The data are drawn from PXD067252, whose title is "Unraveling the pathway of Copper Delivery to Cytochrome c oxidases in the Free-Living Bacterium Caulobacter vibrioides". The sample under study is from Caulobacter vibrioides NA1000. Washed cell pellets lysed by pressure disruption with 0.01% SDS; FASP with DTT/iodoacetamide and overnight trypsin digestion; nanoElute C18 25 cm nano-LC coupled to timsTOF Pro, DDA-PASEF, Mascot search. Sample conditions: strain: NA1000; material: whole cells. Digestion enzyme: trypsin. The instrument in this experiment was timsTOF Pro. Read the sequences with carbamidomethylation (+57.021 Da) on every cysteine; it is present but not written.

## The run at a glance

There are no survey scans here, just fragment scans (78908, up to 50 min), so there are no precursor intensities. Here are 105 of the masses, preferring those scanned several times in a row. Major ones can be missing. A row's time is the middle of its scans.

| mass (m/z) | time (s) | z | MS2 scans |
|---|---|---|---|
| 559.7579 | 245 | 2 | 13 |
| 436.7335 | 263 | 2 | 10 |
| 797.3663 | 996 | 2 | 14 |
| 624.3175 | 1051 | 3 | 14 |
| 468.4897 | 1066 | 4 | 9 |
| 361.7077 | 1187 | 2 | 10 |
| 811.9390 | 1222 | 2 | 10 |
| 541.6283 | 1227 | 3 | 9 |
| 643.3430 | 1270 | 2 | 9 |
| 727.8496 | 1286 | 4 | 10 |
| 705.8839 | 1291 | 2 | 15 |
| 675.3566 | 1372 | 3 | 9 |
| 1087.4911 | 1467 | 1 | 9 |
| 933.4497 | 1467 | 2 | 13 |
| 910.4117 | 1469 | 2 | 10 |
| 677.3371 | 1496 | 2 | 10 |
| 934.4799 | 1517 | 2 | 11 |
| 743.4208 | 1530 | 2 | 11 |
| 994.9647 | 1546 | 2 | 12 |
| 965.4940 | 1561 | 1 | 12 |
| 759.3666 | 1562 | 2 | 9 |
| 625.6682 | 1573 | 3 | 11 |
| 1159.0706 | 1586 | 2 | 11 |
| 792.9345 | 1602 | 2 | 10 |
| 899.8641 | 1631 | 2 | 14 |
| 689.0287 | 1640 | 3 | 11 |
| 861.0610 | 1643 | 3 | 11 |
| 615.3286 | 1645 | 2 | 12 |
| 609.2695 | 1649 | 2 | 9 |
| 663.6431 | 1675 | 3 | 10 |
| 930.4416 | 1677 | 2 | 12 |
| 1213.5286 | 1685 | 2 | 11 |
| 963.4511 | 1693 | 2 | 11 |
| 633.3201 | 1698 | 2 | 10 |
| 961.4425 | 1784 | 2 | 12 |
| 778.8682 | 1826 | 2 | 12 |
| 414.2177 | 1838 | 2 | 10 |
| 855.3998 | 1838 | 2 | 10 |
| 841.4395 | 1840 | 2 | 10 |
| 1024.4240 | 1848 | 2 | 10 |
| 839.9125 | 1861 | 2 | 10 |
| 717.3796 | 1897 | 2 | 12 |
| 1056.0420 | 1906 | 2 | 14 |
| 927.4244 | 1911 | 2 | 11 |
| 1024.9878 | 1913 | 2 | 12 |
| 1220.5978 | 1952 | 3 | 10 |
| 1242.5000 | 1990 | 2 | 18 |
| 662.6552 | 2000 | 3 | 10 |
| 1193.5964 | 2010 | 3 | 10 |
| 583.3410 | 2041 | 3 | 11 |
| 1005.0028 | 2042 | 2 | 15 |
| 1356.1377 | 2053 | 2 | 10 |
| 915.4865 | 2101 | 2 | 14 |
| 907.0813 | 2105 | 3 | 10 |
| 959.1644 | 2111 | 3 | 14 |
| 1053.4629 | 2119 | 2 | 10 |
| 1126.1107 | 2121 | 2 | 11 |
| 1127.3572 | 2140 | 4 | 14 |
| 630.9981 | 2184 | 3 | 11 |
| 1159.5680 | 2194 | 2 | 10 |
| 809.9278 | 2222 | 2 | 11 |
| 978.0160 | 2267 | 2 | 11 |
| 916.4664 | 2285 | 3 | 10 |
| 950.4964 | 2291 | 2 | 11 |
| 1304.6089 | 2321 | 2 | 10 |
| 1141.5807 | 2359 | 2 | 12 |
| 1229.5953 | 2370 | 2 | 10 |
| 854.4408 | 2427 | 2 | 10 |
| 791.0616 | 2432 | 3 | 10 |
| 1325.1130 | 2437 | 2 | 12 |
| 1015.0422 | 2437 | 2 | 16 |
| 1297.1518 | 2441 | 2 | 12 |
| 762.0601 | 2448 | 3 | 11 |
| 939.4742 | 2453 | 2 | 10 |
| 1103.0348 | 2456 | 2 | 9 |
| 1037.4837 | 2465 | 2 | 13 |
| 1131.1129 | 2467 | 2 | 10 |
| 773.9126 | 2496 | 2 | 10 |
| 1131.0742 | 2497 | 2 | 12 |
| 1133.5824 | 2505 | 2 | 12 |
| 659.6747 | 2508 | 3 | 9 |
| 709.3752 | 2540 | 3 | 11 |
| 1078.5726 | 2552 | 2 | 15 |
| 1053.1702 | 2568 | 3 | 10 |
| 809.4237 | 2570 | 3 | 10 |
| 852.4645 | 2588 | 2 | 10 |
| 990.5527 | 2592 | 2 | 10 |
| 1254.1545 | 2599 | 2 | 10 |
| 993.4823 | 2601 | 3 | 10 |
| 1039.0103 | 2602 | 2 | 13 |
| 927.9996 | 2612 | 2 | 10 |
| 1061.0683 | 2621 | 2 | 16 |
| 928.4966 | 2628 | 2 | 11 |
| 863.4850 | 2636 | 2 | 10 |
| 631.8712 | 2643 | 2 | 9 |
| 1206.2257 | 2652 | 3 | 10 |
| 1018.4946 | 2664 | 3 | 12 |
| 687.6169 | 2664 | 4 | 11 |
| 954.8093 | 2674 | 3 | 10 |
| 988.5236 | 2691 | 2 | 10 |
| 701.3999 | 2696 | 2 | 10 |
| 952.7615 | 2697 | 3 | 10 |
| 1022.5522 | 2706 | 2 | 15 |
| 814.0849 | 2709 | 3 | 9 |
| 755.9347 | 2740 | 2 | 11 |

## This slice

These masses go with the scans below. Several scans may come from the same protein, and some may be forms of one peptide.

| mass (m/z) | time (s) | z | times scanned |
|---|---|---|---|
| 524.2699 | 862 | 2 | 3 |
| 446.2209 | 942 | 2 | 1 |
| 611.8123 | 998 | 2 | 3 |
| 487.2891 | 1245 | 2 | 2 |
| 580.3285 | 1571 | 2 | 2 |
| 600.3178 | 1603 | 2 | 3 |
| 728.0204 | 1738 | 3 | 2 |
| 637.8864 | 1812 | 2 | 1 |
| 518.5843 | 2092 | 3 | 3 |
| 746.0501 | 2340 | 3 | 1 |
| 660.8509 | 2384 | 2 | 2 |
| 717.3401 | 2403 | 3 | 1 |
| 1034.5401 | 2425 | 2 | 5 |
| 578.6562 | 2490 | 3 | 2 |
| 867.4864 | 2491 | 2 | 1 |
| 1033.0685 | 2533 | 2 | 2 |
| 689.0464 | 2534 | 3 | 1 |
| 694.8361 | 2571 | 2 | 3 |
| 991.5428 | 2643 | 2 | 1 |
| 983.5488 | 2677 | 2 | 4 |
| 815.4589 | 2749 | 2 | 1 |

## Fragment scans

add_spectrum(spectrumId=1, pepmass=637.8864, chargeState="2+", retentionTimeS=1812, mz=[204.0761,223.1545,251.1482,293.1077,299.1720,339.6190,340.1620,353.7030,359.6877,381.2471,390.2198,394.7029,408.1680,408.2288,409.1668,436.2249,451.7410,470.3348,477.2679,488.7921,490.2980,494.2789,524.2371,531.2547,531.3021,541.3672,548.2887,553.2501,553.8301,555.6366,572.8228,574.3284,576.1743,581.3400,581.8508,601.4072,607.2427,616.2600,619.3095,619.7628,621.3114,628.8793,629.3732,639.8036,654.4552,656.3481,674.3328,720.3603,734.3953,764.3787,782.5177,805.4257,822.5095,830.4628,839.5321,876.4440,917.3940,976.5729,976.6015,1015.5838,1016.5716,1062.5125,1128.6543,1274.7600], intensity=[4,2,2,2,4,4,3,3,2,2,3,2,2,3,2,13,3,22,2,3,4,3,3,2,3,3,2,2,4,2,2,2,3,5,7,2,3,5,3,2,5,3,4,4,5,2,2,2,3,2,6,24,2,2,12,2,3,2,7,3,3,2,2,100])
Proposed peptide: IGQHGQLAPLLK (99%)
Labelled peaks:
299.1720 → b3+
394.7029 → b8-NH3++
436.2249 → b4+
451.7410 → b9++
470.3348 → y4+
488.7921 → y9++
541.3672 → y5+
572.8228 → y11-NH3++
581.3400 → y11++
621.3114 → b6+
628.8793 → precursor-H2O++
629.3732 → precursor-NH3++
654.4552 → y6+
734.3953 → b7+
782.5177 → y7+
805.4257 → b8+
822.5095 → y8-NH3+
839.5321 → y8+
976.6015 → y9+
1015.5838 → b10+
1128.6543 → b11+
1274.7600 → precursor+

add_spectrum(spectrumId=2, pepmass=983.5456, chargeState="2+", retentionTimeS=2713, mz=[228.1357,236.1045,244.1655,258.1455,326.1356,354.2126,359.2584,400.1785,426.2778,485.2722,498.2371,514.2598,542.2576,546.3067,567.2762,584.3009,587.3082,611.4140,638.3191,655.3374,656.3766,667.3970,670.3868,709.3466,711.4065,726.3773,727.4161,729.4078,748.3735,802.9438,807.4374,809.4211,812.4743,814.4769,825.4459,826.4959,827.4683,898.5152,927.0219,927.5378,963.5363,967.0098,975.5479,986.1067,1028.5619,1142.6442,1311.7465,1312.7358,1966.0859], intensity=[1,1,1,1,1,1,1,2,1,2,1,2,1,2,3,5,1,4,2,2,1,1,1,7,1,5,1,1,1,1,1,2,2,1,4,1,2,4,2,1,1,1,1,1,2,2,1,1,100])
Proposed peptide: NLDGLAAAVLMASERPIPK (99%)
Labelled peaks:
228.1357 → b2+
244.1655 → y2+
326.1356 → b3-NH3+
400.1785 → b4+
567.2762 → b6-NH3+
584.3009 → b6+
638.3191 → b7-NH3+
655.3374 → b7+
656.3766 → y12++
709.3466 → b8-NH3+
726.3773 → b8+
727.4161 → y14++
748.3735 → b15-NH3++
807.4374 → b9-H2O+
812.4743 → y16++
825.4459 → b9+
1028.5619 → y9+
1311.7465 → y12+
1966.0859 → precursor+

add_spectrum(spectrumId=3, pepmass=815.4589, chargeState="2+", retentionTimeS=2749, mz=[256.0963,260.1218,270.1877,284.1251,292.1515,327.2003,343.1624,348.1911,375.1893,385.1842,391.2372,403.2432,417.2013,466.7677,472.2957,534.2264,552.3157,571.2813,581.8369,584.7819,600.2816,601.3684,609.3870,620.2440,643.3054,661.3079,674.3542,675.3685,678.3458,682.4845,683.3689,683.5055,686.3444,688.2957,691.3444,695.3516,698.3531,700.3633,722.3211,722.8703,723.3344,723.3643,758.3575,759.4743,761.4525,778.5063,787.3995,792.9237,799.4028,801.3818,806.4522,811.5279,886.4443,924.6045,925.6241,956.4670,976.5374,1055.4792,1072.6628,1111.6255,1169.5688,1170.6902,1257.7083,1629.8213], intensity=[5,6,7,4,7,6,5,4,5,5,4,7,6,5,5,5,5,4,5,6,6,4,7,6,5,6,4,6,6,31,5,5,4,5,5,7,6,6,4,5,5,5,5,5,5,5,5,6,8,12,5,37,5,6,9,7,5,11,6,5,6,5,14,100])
Proposed peptide: SATLSDMLEPLVLLK (90%)
Labelled peaks:
260.1218 → b3+
682.4845 → y6+
688.2957 → b7-H2O+
801.3818 → b8-H2O+
806.4522 → precursor-H2O++
811.5279 → y7+
924.6045 → y8+
1170.6902 → y10+
1257.7083 → y11+

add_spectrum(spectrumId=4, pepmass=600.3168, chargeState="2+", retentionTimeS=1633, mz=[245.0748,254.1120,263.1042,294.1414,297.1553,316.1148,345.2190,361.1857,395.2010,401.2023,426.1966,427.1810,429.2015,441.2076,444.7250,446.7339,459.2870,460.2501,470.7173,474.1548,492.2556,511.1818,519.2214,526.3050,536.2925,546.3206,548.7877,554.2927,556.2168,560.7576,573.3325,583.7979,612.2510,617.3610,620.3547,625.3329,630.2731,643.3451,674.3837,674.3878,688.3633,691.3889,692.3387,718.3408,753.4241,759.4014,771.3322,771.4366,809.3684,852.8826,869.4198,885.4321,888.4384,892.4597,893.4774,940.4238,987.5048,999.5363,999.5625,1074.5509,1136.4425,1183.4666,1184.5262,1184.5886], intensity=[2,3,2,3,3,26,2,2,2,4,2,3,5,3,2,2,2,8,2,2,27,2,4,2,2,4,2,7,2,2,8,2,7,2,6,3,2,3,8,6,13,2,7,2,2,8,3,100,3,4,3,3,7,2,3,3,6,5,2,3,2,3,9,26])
Proposed peptide: AEDLPGASGALAK (99%)
Labelled peaks:
316.1148 → b3+
401.2023 → a4+
429.2015 → b4+
441.2076 → internal PGASGA
459.2870 → y5+
546.3206 → y6+
617.3610 → y7+
674.3837 → y8+
753.4241 → y9-H2O+
771.4366 → y9+
999.5363 → y11+

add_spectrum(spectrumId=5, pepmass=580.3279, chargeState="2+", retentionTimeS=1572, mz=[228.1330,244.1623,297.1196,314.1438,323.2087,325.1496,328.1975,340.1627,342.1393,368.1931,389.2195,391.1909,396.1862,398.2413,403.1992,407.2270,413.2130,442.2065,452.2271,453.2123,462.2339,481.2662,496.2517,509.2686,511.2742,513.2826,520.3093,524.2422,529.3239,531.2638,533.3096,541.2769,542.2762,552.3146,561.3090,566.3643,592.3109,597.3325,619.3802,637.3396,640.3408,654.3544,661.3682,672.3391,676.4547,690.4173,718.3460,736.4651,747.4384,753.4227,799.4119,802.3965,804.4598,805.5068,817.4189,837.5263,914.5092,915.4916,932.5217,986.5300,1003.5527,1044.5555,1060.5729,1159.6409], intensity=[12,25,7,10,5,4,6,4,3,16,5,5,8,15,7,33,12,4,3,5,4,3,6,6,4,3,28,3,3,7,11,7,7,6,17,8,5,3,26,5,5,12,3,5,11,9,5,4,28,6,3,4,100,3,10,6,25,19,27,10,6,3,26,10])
Proposed peptide: VGAQGGAVLYPK (99%)
Labelled peaks:
228.1330 → b3+
244.1623 → y2+
314.1438 → internal GAQG
389.2195 → y3-H2O+
396.1862 → b5-NH3+
407.2270 → y3+
413.2130 → b5+
452.2271 → b6-H2O+
453.2123 → b6-NH3+
520.3093 → y4+
524.2422 → b7-NH3+
541.2769 → b7+
619.3802 → y5+
640.3408 → b8+
690.4173 → y6+
747.4384 → y7+
753.4227 → b9+
804.4598 → y8+
915.4916 → y9-NH3+
932.5217 → y9+
986.5300 → y10-NH3+
1003.5527 → y10+
1060.5729 → y11+
1159.6409 → precursor+

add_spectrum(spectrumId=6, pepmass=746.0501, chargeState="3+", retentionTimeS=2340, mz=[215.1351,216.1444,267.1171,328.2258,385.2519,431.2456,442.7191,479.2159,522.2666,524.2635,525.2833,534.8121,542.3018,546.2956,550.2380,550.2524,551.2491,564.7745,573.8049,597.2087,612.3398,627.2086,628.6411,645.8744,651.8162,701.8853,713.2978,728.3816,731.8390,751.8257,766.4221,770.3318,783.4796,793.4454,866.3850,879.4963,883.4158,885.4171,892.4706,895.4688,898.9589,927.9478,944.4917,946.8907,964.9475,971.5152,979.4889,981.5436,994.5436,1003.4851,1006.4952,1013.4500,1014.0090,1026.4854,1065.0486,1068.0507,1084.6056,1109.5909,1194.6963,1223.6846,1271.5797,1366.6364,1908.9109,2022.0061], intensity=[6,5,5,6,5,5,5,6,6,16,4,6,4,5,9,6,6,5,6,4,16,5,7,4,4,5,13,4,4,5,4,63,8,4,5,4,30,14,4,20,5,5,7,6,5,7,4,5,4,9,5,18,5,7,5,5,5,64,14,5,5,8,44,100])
Proposed peptide: TILGDRPVQEIMLGYSDSNK (90%)
Labelled peaks:
215.1351 → b2+
267.1171 → y5-NH3++
328.2258 → b3+
385.2519 → b4+
546.2956 → b10-H2O++
550.2524 → y5+
713.2978 → y6+
770.3318 → y7+
866.3850 → y8-NH3+
883.4158 → y8+
979.4889 → b18-H2O++
1068.0507 → y19++
1109.5909 → b10+
1366.6364 → y12-H2O+
1908.9109 → y17+
2022.0061 → y18+

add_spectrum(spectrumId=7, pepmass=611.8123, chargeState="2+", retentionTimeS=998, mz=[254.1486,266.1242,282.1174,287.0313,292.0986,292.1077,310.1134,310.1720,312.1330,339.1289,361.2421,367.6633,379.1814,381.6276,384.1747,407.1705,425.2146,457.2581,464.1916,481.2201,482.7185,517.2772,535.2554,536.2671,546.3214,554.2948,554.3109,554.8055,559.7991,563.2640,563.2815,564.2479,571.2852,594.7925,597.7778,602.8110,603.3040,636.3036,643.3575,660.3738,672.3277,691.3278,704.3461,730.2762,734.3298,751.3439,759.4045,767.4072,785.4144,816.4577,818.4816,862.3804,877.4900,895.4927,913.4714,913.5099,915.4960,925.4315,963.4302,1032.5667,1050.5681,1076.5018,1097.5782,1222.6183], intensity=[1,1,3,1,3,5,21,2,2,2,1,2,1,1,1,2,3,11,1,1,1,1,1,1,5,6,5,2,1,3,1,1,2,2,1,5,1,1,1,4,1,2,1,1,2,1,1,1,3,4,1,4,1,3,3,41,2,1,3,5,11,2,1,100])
Proposed peptide: DGHPGVNGQTLK (99%)
Labelled peaks:
254.1486 → internal PGV
282.1174 → a3+
292.1077 → b3-H2O+
310.1134 → b3+
361.2421 → y3+
367.6633 → b8++
407.1705 → b4+
425.2146 → internal PGVNG
457.2581 → y9++
464.1916 → b5+
517.2772 → y10-NH3++
546.3214 → y5+
554.2948 → y11++
563.2640 → b6+
602.8110 → precursor-H2O++
603.3040 → precursor-NH3++
660.3738 → y6+
734.3298 → b8+
816.4577 → y8+
862.3804 → b9+
895.4927 → y9-H2O+
913.5099 → y9+
963.4302 → b10+
1032.5667 → y10-H2O+
1050.5681 → y10+
1076.5018 → b11+
1222.6183 → precursor+

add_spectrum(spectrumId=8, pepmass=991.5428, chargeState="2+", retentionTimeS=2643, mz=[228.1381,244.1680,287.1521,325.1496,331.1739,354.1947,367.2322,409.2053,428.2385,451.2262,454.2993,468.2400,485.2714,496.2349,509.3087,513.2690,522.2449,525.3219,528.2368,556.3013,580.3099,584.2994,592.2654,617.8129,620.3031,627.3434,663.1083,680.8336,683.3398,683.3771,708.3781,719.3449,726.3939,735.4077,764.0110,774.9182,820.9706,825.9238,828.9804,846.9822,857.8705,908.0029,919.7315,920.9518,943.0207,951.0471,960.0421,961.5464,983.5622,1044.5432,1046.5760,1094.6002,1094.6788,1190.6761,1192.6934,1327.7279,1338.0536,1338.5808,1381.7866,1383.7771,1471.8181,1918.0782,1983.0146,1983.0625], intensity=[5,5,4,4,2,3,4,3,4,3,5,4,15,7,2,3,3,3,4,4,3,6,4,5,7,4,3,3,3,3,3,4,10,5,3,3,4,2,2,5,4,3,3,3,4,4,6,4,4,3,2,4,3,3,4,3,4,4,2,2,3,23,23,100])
Relative to scan 2, the neutral mass is about 15.99 Da heavier. Shared peaks include scan 2's b2+, b6+ and y2+. Moved by the same mass, divided by the ion's charge: scan 2's y9+ to 1044.5432, y12+ to 1327.7279, y14++ to 735.4077.
Proposed peptide: NLDGLAAAVLM[+15.9949]ASERPIPK (90%)
Labelled peaks:
228.1381 → b2+
244.1680 → y2+
325.1496 → b3-H2O+
454.2993 → y4+
485.2714 → a5+
496.2349 → b5-NH3+
513.2690 → b5+
584.2994 → b6+
726.3939 → y14-H2O++
735.4077 → y14++
1044.5432 → y9+
1192.6934 → y11-CH4SO+
1327.7279 → y12+

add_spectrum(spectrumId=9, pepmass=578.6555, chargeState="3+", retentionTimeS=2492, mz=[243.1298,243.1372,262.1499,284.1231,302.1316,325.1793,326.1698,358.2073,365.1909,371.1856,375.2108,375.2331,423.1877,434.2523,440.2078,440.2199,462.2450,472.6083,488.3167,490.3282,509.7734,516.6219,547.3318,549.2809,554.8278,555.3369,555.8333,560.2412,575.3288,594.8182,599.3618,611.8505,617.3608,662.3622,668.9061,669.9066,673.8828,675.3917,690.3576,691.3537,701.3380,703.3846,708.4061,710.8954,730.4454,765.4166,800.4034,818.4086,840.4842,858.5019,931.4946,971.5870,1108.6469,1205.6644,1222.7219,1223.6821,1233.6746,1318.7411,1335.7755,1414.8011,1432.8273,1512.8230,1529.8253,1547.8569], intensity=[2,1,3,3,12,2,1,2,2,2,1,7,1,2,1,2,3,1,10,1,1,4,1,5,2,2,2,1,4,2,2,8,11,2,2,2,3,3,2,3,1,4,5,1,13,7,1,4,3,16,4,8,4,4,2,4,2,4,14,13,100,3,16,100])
Proposed peptide: SVDPLNHLQLELLSR (99%)
Labelled peaks:
262.1499 → y2+
284.1231 → b3-H2O+
302.1316 → b3+
326.1698 → internal DPL
358.2073 → y3-NH3+
365.1909 → internal LNH
375.2331 → y3+
462.2450 → internal PLNH
488.3167 → y4+
516.6219 → y13+++
554.8278 → y9++
575.3288 → internal PLNHL
611.8505 → y10++
617.3608 → y5+
703.3846 → internal PLNHLQ
708.4061 → y12-NH3++
730.4454 → y6+
765.4166 → y13-H2O++
840.4842 → y7-H2O+
858.5019 → y7+
971.5870 → y8+
1108.6469 → y9+
1205.6644 → y10-NH3+
1318.7411 → y11-NH3+
1335.7755 → y11+
1414.8011 → y12-H2O+
1432.8273 → y12+
1529.8253 → y13-H2O+
1547.8569 → y13+

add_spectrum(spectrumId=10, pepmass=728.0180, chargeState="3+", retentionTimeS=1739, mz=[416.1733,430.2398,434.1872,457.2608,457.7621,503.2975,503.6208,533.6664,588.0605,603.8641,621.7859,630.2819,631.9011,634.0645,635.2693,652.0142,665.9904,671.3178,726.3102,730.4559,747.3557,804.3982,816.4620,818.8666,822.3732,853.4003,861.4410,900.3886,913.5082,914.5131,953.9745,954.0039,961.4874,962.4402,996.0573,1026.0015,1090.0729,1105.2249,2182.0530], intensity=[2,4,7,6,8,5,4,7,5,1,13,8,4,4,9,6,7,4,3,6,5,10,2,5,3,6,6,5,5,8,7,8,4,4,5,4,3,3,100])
Relative to scan 7, the neutral mass is about 959.42 Da heavier. Shared peaks include scan 7's y8+, y9+ and y9++.
Proposed peptide: MGSWLGGDRDGHPGVNGQTLK (90%)
Labelled peaks:
457.2608 → y9++
635.2693 → b12++
804.3982 → y16++
816.4620 → y8+
818.8666 → b16++
913.5082 → y9+
953.9745 → y18++
1026.0015 → y20++
2182.0530 → precursor+

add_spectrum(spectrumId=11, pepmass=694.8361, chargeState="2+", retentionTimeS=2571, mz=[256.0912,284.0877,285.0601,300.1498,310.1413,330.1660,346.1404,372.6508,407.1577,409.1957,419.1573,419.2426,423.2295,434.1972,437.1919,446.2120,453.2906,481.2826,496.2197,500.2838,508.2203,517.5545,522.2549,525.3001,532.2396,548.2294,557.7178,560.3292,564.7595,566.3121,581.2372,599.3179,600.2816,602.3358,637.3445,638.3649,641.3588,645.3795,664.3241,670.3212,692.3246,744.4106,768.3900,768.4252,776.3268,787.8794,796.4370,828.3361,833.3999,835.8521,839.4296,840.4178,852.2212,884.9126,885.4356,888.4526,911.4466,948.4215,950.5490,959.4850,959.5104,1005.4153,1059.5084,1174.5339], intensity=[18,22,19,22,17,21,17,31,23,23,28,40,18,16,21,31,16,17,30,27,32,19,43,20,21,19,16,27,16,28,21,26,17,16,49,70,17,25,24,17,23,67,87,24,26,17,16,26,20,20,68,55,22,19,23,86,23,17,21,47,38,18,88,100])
Proposed peptide: TIDGYAMAFFPR (99%)
Labelled peaks:
330.1660 → b3+
407.1577 → internal DGYA
419.2426 → y3+
532.2396 → b5-H2O+
566.3121 → y4+
637.3445 → y5+
768.3900 → y6+
839.4296 → y7+
1059.5084 → y9+
1174.5339 → y10+

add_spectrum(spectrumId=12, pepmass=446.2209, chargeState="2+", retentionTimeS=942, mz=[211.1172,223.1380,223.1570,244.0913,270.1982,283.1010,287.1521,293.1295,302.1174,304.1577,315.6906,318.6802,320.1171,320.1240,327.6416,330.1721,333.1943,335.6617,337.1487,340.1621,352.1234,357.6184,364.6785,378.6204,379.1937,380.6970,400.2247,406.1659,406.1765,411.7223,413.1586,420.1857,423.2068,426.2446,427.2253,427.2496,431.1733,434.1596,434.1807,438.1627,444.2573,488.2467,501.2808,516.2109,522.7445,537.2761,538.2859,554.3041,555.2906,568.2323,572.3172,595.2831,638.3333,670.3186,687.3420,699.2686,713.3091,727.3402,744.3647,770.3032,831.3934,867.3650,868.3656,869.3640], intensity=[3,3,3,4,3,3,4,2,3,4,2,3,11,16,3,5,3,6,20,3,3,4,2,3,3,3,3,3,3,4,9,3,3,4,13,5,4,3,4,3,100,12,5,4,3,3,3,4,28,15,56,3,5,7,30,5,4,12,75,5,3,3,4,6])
Proposed peptide: FGDQPTAR (99%)
Labelled peaks:
244.0913 → internal DQ
302.1174 → b3-H2O+
320.1240 → b3+
335.6617 → y6-NH3++
426.2446 → y4-H2O+
427.2253 → y4-NH3+
444.2573 → y4+
554.3041 → y5-H2O+
555.2906 → y5-NH3+
572.3172 → y5+
670.3186 → y6-NH3+
687.3420 → y6+
727.3402 → y7-NH3+
744.3647 → y7+

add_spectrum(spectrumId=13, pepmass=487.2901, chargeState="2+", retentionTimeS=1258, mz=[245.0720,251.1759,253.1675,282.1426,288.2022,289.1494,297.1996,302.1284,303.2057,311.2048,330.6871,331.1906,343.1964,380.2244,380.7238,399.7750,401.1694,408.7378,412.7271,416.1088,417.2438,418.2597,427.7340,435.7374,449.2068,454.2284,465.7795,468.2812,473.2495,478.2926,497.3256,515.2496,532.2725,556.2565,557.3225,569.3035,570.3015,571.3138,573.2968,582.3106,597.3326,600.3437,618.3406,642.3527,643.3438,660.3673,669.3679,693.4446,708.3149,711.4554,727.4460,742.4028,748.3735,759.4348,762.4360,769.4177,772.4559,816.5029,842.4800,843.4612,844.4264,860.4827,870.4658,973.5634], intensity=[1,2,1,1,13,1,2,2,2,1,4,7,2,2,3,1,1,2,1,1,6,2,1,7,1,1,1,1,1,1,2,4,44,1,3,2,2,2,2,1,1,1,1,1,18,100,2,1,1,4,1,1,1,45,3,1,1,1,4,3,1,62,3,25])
Proposed peptide: ITVKDEIR (99%)
Labelled peaks:
288.2022 → y2+
330.6871 → y5++
343.1964 → internal VKD
380.2244 → y6++
417.2438 → y3+
515.2496 → y4-NH3+
532.2725 → y4+
642.3527 → y5-H2O+
643.3438 → y5-NH3+
660.3673 → y5+
742.4028 → y6-NH3+
759.4348 → y6+
842.4800 → y7-H2O+
843.4612 → y7-NH3+
860.4827 → y7+
973.5634 → precursor+

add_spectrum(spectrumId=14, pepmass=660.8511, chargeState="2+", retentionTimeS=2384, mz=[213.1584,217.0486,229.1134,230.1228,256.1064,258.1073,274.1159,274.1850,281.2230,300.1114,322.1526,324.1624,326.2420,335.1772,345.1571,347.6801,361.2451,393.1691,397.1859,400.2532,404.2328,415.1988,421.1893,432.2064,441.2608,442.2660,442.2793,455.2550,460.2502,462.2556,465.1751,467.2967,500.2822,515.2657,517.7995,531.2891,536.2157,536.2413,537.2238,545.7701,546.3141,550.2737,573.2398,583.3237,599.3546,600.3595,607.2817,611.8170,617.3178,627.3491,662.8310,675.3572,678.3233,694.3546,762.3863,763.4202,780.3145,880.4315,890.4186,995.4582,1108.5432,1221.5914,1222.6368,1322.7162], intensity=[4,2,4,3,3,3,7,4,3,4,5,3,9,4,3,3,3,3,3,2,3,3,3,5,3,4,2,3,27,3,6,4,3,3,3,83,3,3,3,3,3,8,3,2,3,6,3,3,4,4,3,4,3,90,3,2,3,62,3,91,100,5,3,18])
Proposed peptide: VILDWYAGEVR (99%)
Labelled peaks:
213.1584 → b2+
258.1073 → internal AGE
274.1850 → y2+
326.2420 → b3+
347.6801 → y6++
415.1988 → internal LDW
421.1893 → internal WYA
432.2064 → y7-NH3++
460.2502 → y4+
465.1751 → internal DWY
531.2891 → y5+
536.2157 → internal DWYA
545.7701 → y9-H2O++
599.3546 → a5+
627.3491 → b5+
694.3546 → y6+
880.4315 → y7+
995.4582 → y8+
1108.5432 → y9+

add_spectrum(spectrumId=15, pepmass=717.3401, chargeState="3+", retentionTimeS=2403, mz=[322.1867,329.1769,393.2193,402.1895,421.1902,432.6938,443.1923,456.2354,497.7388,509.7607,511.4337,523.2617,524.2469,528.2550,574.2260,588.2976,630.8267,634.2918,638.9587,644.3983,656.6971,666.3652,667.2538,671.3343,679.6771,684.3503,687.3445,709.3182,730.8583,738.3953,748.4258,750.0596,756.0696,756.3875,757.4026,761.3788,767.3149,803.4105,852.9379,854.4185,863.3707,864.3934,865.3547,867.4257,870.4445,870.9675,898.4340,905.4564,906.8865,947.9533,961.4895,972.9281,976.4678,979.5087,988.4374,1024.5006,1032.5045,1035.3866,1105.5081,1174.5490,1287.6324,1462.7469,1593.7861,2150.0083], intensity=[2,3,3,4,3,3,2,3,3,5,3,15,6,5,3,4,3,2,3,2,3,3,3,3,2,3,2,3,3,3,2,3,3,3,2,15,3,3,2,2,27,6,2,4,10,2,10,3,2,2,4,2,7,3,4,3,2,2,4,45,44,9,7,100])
Proposed peptide: MRNPVYHFEIPVMDMDR (99%)
Labelled peaks:
402.1895 → b3+
421.1902 → y3+
523.2617 → b8++
667.2538 → y5+
761.3788 → b6+
863.3707 → y7+
870.4445 → a7+
898.4340 → b7+
976.4678 → y8+
988.4374 → b16++
1105.5081 → y9+
1174.5490 → b9+
1287.6324 → b10+
2150.0083 → precursor+

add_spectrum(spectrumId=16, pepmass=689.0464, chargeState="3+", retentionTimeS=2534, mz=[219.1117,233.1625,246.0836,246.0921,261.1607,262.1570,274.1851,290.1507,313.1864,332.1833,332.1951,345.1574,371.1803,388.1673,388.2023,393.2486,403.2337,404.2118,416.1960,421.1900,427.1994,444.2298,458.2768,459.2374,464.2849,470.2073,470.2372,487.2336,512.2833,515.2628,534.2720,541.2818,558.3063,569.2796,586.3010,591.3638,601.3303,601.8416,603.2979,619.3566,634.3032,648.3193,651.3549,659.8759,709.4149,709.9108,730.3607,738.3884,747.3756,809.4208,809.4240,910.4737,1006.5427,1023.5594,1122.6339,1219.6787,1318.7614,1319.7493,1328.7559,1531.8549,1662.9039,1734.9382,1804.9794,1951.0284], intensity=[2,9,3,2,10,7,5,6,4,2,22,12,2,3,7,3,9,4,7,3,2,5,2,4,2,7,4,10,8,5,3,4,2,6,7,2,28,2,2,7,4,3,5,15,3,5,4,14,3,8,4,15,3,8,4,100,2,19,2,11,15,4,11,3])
Proposed peptide: IFAAMNVVPVLTAHPTEVR (99%)
Labelled peaks:
219.1117 → internal FA
233.1625 → a2+
246.0921 → internal MN
261.1607 → b2+
274.1851 → y2+
290.1507 → internal FAA
313.1864 → internal NVV
332.1951 → b3+
345.1574 → internal MNV
388.1673 → internal AAMN
403.2337 → b4+
416.1960 → internal AMNV
421.1900 → internal FAAM
444.2298 → internal MNVV
512.2833 → y9++
534.2720 → b5+
601.3303 → y5+
619.3566 → internal PVLTAH
648.3193 → b6+
651.3549 → y12-NH3++
659.8759 → y12++
709.4149 → y13++
709.9108 → y13++ iso1
730.3607 → b7-NH3+
738.3884 → y6+
747.3756 → b7+
809.4240 → y7+
910.4737 → y8+
1006.5427 → y9-NH3+
1023.5594 → y9+
1122.6339 → y10+
1219.6787 → y11+
1318.7614 → y12+
1531.8549 → y14+
1662.9039 → b16+
1804.9794 → y17+

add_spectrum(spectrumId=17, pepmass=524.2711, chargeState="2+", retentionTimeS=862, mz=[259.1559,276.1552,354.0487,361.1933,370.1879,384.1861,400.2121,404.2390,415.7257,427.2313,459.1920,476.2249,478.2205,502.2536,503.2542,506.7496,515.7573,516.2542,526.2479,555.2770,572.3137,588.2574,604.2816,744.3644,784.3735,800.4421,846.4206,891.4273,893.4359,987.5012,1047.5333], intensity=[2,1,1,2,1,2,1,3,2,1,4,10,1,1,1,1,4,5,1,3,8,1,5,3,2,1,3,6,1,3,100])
Compared with scan 12, the neutral mass is about 156.10 Da heavier. Shared peaks include scan 12's y5+ and y7+. Moved by the same mass: scan 12's b3+ to 476.2249 (b4+ here).
Proposed peptide: RFGDQPTAR (99%)
Labelled peaks:
361.1933 → b3+
427.2313 → y4-NH3+
459.1920 → b4-NH3+
476.2249 → b4+
515.7573 → precursor-NH3++
516.2542 → precursor-NH3++ iso1
572.3137 → y5+
604.2816 → b5+
744.3644 → y7+
784.3735 → b7-H2O+
891.4273 → y8+
1047.5333 → precursor+

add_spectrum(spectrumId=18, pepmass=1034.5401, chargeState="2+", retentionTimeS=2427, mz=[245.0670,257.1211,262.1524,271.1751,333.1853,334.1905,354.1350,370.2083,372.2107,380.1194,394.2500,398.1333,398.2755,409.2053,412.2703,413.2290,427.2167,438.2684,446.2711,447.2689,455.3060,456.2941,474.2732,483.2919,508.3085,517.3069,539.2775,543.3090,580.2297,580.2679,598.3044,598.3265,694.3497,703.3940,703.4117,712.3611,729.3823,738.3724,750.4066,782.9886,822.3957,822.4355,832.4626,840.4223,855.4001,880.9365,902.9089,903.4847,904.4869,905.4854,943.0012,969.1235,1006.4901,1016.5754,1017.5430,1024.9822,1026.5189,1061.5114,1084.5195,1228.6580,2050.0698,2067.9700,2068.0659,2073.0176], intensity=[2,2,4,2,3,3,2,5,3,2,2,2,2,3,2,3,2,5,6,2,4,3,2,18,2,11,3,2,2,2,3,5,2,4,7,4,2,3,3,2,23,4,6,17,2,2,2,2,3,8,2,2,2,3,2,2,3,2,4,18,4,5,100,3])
Proposed peptide: GGAALLDNQPDLAESVALASR (99%)
Labelled peaks:
257.1211 → b4+
262.1524 → y2+
333.1853 → y3+
370.2083 → b5+
446.2711 → y4+
483.2919 → b6+
517.3069 → y5+
598.3265 → b7+
694.3497 → b8-H2O+
703.4117 → y7+
712.3611 → b8+
822.3957 → b9-H2O+
832.4626 → y8+
840.4223 → b9+
903.4847 → y9+
1016.5754 → y10+
1228.6580 → y12+
2068.0659 → precursor+

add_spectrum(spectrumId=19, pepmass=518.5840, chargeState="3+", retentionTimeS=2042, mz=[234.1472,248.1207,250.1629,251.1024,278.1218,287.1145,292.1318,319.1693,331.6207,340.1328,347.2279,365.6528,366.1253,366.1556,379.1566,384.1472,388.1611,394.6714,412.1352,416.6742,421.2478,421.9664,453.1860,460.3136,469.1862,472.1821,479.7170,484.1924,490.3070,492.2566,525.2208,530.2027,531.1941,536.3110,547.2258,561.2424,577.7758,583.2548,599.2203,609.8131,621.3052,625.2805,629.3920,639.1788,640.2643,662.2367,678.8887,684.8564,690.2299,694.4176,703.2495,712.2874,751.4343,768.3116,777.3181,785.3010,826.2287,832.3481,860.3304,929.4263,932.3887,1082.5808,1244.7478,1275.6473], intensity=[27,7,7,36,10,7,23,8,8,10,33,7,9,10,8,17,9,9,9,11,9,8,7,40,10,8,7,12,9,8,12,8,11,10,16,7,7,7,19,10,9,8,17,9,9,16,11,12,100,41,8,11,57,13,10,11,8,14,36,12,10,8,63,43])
Proposed peptide: DYGHGCLGAYIISK (99%)
Labelled peaks:
234.1472 → y2+
251.1024 → a2+
347.2279 → y3+
460.3136 → y4+
530.2027 → b5+
609.8131 → y11++
662.2367 → a6+
690.2299 → b6+
694.4176 → y6+
751.4343 → y7+
785.3010 → b7-H2O+
860.3304 → b8+
1275.6473 → y12+

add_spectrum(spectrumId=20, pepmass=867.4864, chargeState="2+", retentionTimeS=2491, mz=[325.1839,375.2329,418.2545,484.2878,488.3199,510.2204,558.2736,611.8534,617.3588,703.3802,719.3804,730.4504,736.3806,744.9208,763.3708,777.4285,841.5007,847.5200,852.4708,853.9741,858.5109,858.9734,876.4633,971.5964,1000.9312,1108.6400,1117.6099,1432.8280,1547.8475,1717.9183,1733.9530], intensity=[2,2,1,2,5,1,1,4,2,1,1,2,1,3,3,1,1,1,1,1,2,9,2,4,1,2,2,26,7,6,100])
The same neutral mass as scan 9, in a different charge state and at about the same time. Recurring here: that scan's y5+, y6+, y7+, y8+, y9+, y10++, y12+ and y13+.
Proposed peptide: SVDPLNHLQLELLSR (99%)
Labelled peaks:
375.2329 → y3+
488.3199 → y4+
611.8534 → y10++
617.3588 → y5+
730.4504 → y6+
763.3708 → b7+
858.5109 → y7+
858.9734 → precursor-NH3++
876.4633 → b8+
971.5964 → y8+
1108.6400 → y9+
1117.6099 → b10+
1432.8280 → y12+
1547.8475 → y13+
1733.9530 → precursor+

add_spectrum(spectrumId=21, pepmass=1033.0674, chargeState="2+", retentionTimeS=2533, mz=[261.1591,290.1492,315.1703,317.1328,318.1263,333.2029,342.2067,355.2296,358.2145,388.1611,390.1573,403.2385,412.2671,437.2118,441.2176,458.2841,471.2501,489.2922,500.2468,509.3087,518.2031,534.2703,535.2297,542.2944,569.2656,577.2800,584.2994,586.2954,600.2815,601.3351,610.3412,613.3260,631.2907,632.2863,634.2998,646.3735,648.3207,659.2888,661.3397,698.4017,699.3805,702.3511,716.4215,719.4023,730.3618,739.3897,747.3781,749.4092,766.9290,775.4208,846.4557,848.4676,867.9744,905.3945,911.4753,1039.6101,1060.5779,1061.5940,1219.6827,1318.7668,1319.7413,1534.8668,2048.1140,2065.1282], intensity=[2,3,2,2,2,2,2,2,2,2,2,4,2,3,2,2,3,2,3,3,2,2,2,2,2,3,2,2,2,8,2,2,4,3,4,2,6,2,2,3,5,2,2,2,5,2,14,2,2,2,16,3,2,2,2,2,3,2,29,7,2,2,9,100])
Same neutral mass as scan 16, in a different charge state and at about the same time. Shared peaks include scan 16's b2+, b4+, b5+, b6+, b7+, y5+, y11+ and y12+.
Proposed peptide: IFAAMNVVPVLTAHPTEVR (90%)
Labelled peaks:
261.1591 → b2+
290.1492 → internal FAA
403.2385 → b4+
534.2703 → b5+
584.2994 → y5-NH3+
601.3351 → y5+
610.3412 → y11++
631.2907 → b6-NH3+
648.3207 → b6+
730.3618 → b7-NH3+
747.3781 → b7+
846.4557 → b8+
1219.6827 → y11+
1318.7668 → y12+
2065.1282 → precursor+

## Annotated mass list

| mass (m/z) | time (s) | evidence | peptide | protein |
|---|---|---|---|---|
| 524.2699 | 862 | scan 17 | RFGDQPTAR | ppc |
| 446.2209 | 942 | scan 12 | FGDQPTAR | ppc |
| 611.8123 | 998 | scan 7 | DGHPGVNGQTLK | ppc |
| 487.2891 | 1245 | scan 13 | ITVKDEIR | ppc |
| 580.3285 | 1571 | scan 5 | VGAQGGAVLYPK | Glyoxalase family protein (A0A0H3CAM2) |
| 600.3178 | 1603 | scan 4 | AEDLPGASGALAK | Glyoxalase family protein (A0A0H3CAM2) |
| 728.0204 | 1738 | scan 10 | MGSWLGGDRDGHPGVNGQTLK | ppc |
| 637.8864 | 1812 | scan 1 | IGQHGQLAPLLK | ppc |
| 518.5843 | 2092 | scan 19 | DYGHGCLGAYIISK | ppc |
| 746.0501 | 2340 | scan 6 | TILGDRPVQEIMLGYSDSNK | ppc |
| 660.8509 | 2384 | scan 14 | VILDWYAGEVR | ppc |
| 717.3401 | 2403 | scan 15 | MRNPVYHFEIPVMDMDR | Glyoxalase family protein (A0A0H3CAM2) |
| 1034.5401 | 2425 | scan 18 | GGAALLDNQPDLAESVALASR | ppc |
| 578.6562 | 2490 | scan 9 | SVDPLNHLQLELLSR | ppc |
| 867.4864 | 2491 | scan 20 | SVDPLNHLQLELLSR | ppc |
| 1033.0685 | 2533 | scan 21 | IFAAMNVVPVLTAHPTEVR | ppc |
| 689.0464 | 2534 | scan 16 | IFAAMNVVPVLTAHPTEVR | ppc |
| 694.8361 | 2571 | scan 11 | TIDGYAMAFFPR | Glyoxalase family protein (A0A0H3CAM2) |
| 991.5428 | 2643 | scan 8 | NLDGLAAAVLM[+15.9949]ASERPIPK | ppc |
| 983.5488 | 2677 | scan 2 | NLDGLAAAVLMASERPIPK | ppc |
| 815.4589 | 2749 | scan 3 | SATLSDMLEPLVLLK | ppc |

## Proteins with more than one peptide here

- Scans 1, 2, 3, 6, 7, 8, 9, 10, 12, 13, 14, 16, 17, 18, 19, 20 and 21: 14 peptides of Phosphoenolpyruvate carboxylase (ppc, Q9A871). These scans cover residues 138-156, 208-215, 240-272, 281-291, 486-514, 559-578, 652-660, 662-680 and 845-880 of its 909 residues.
- Scans 4, 5, 11 and 15: 4 peptides of Glyoxalase family protein (CCNA_01911, A0A0H3CAM2). These scans cover residues 1-17, 34-58 and 85-96 of its 123 residues.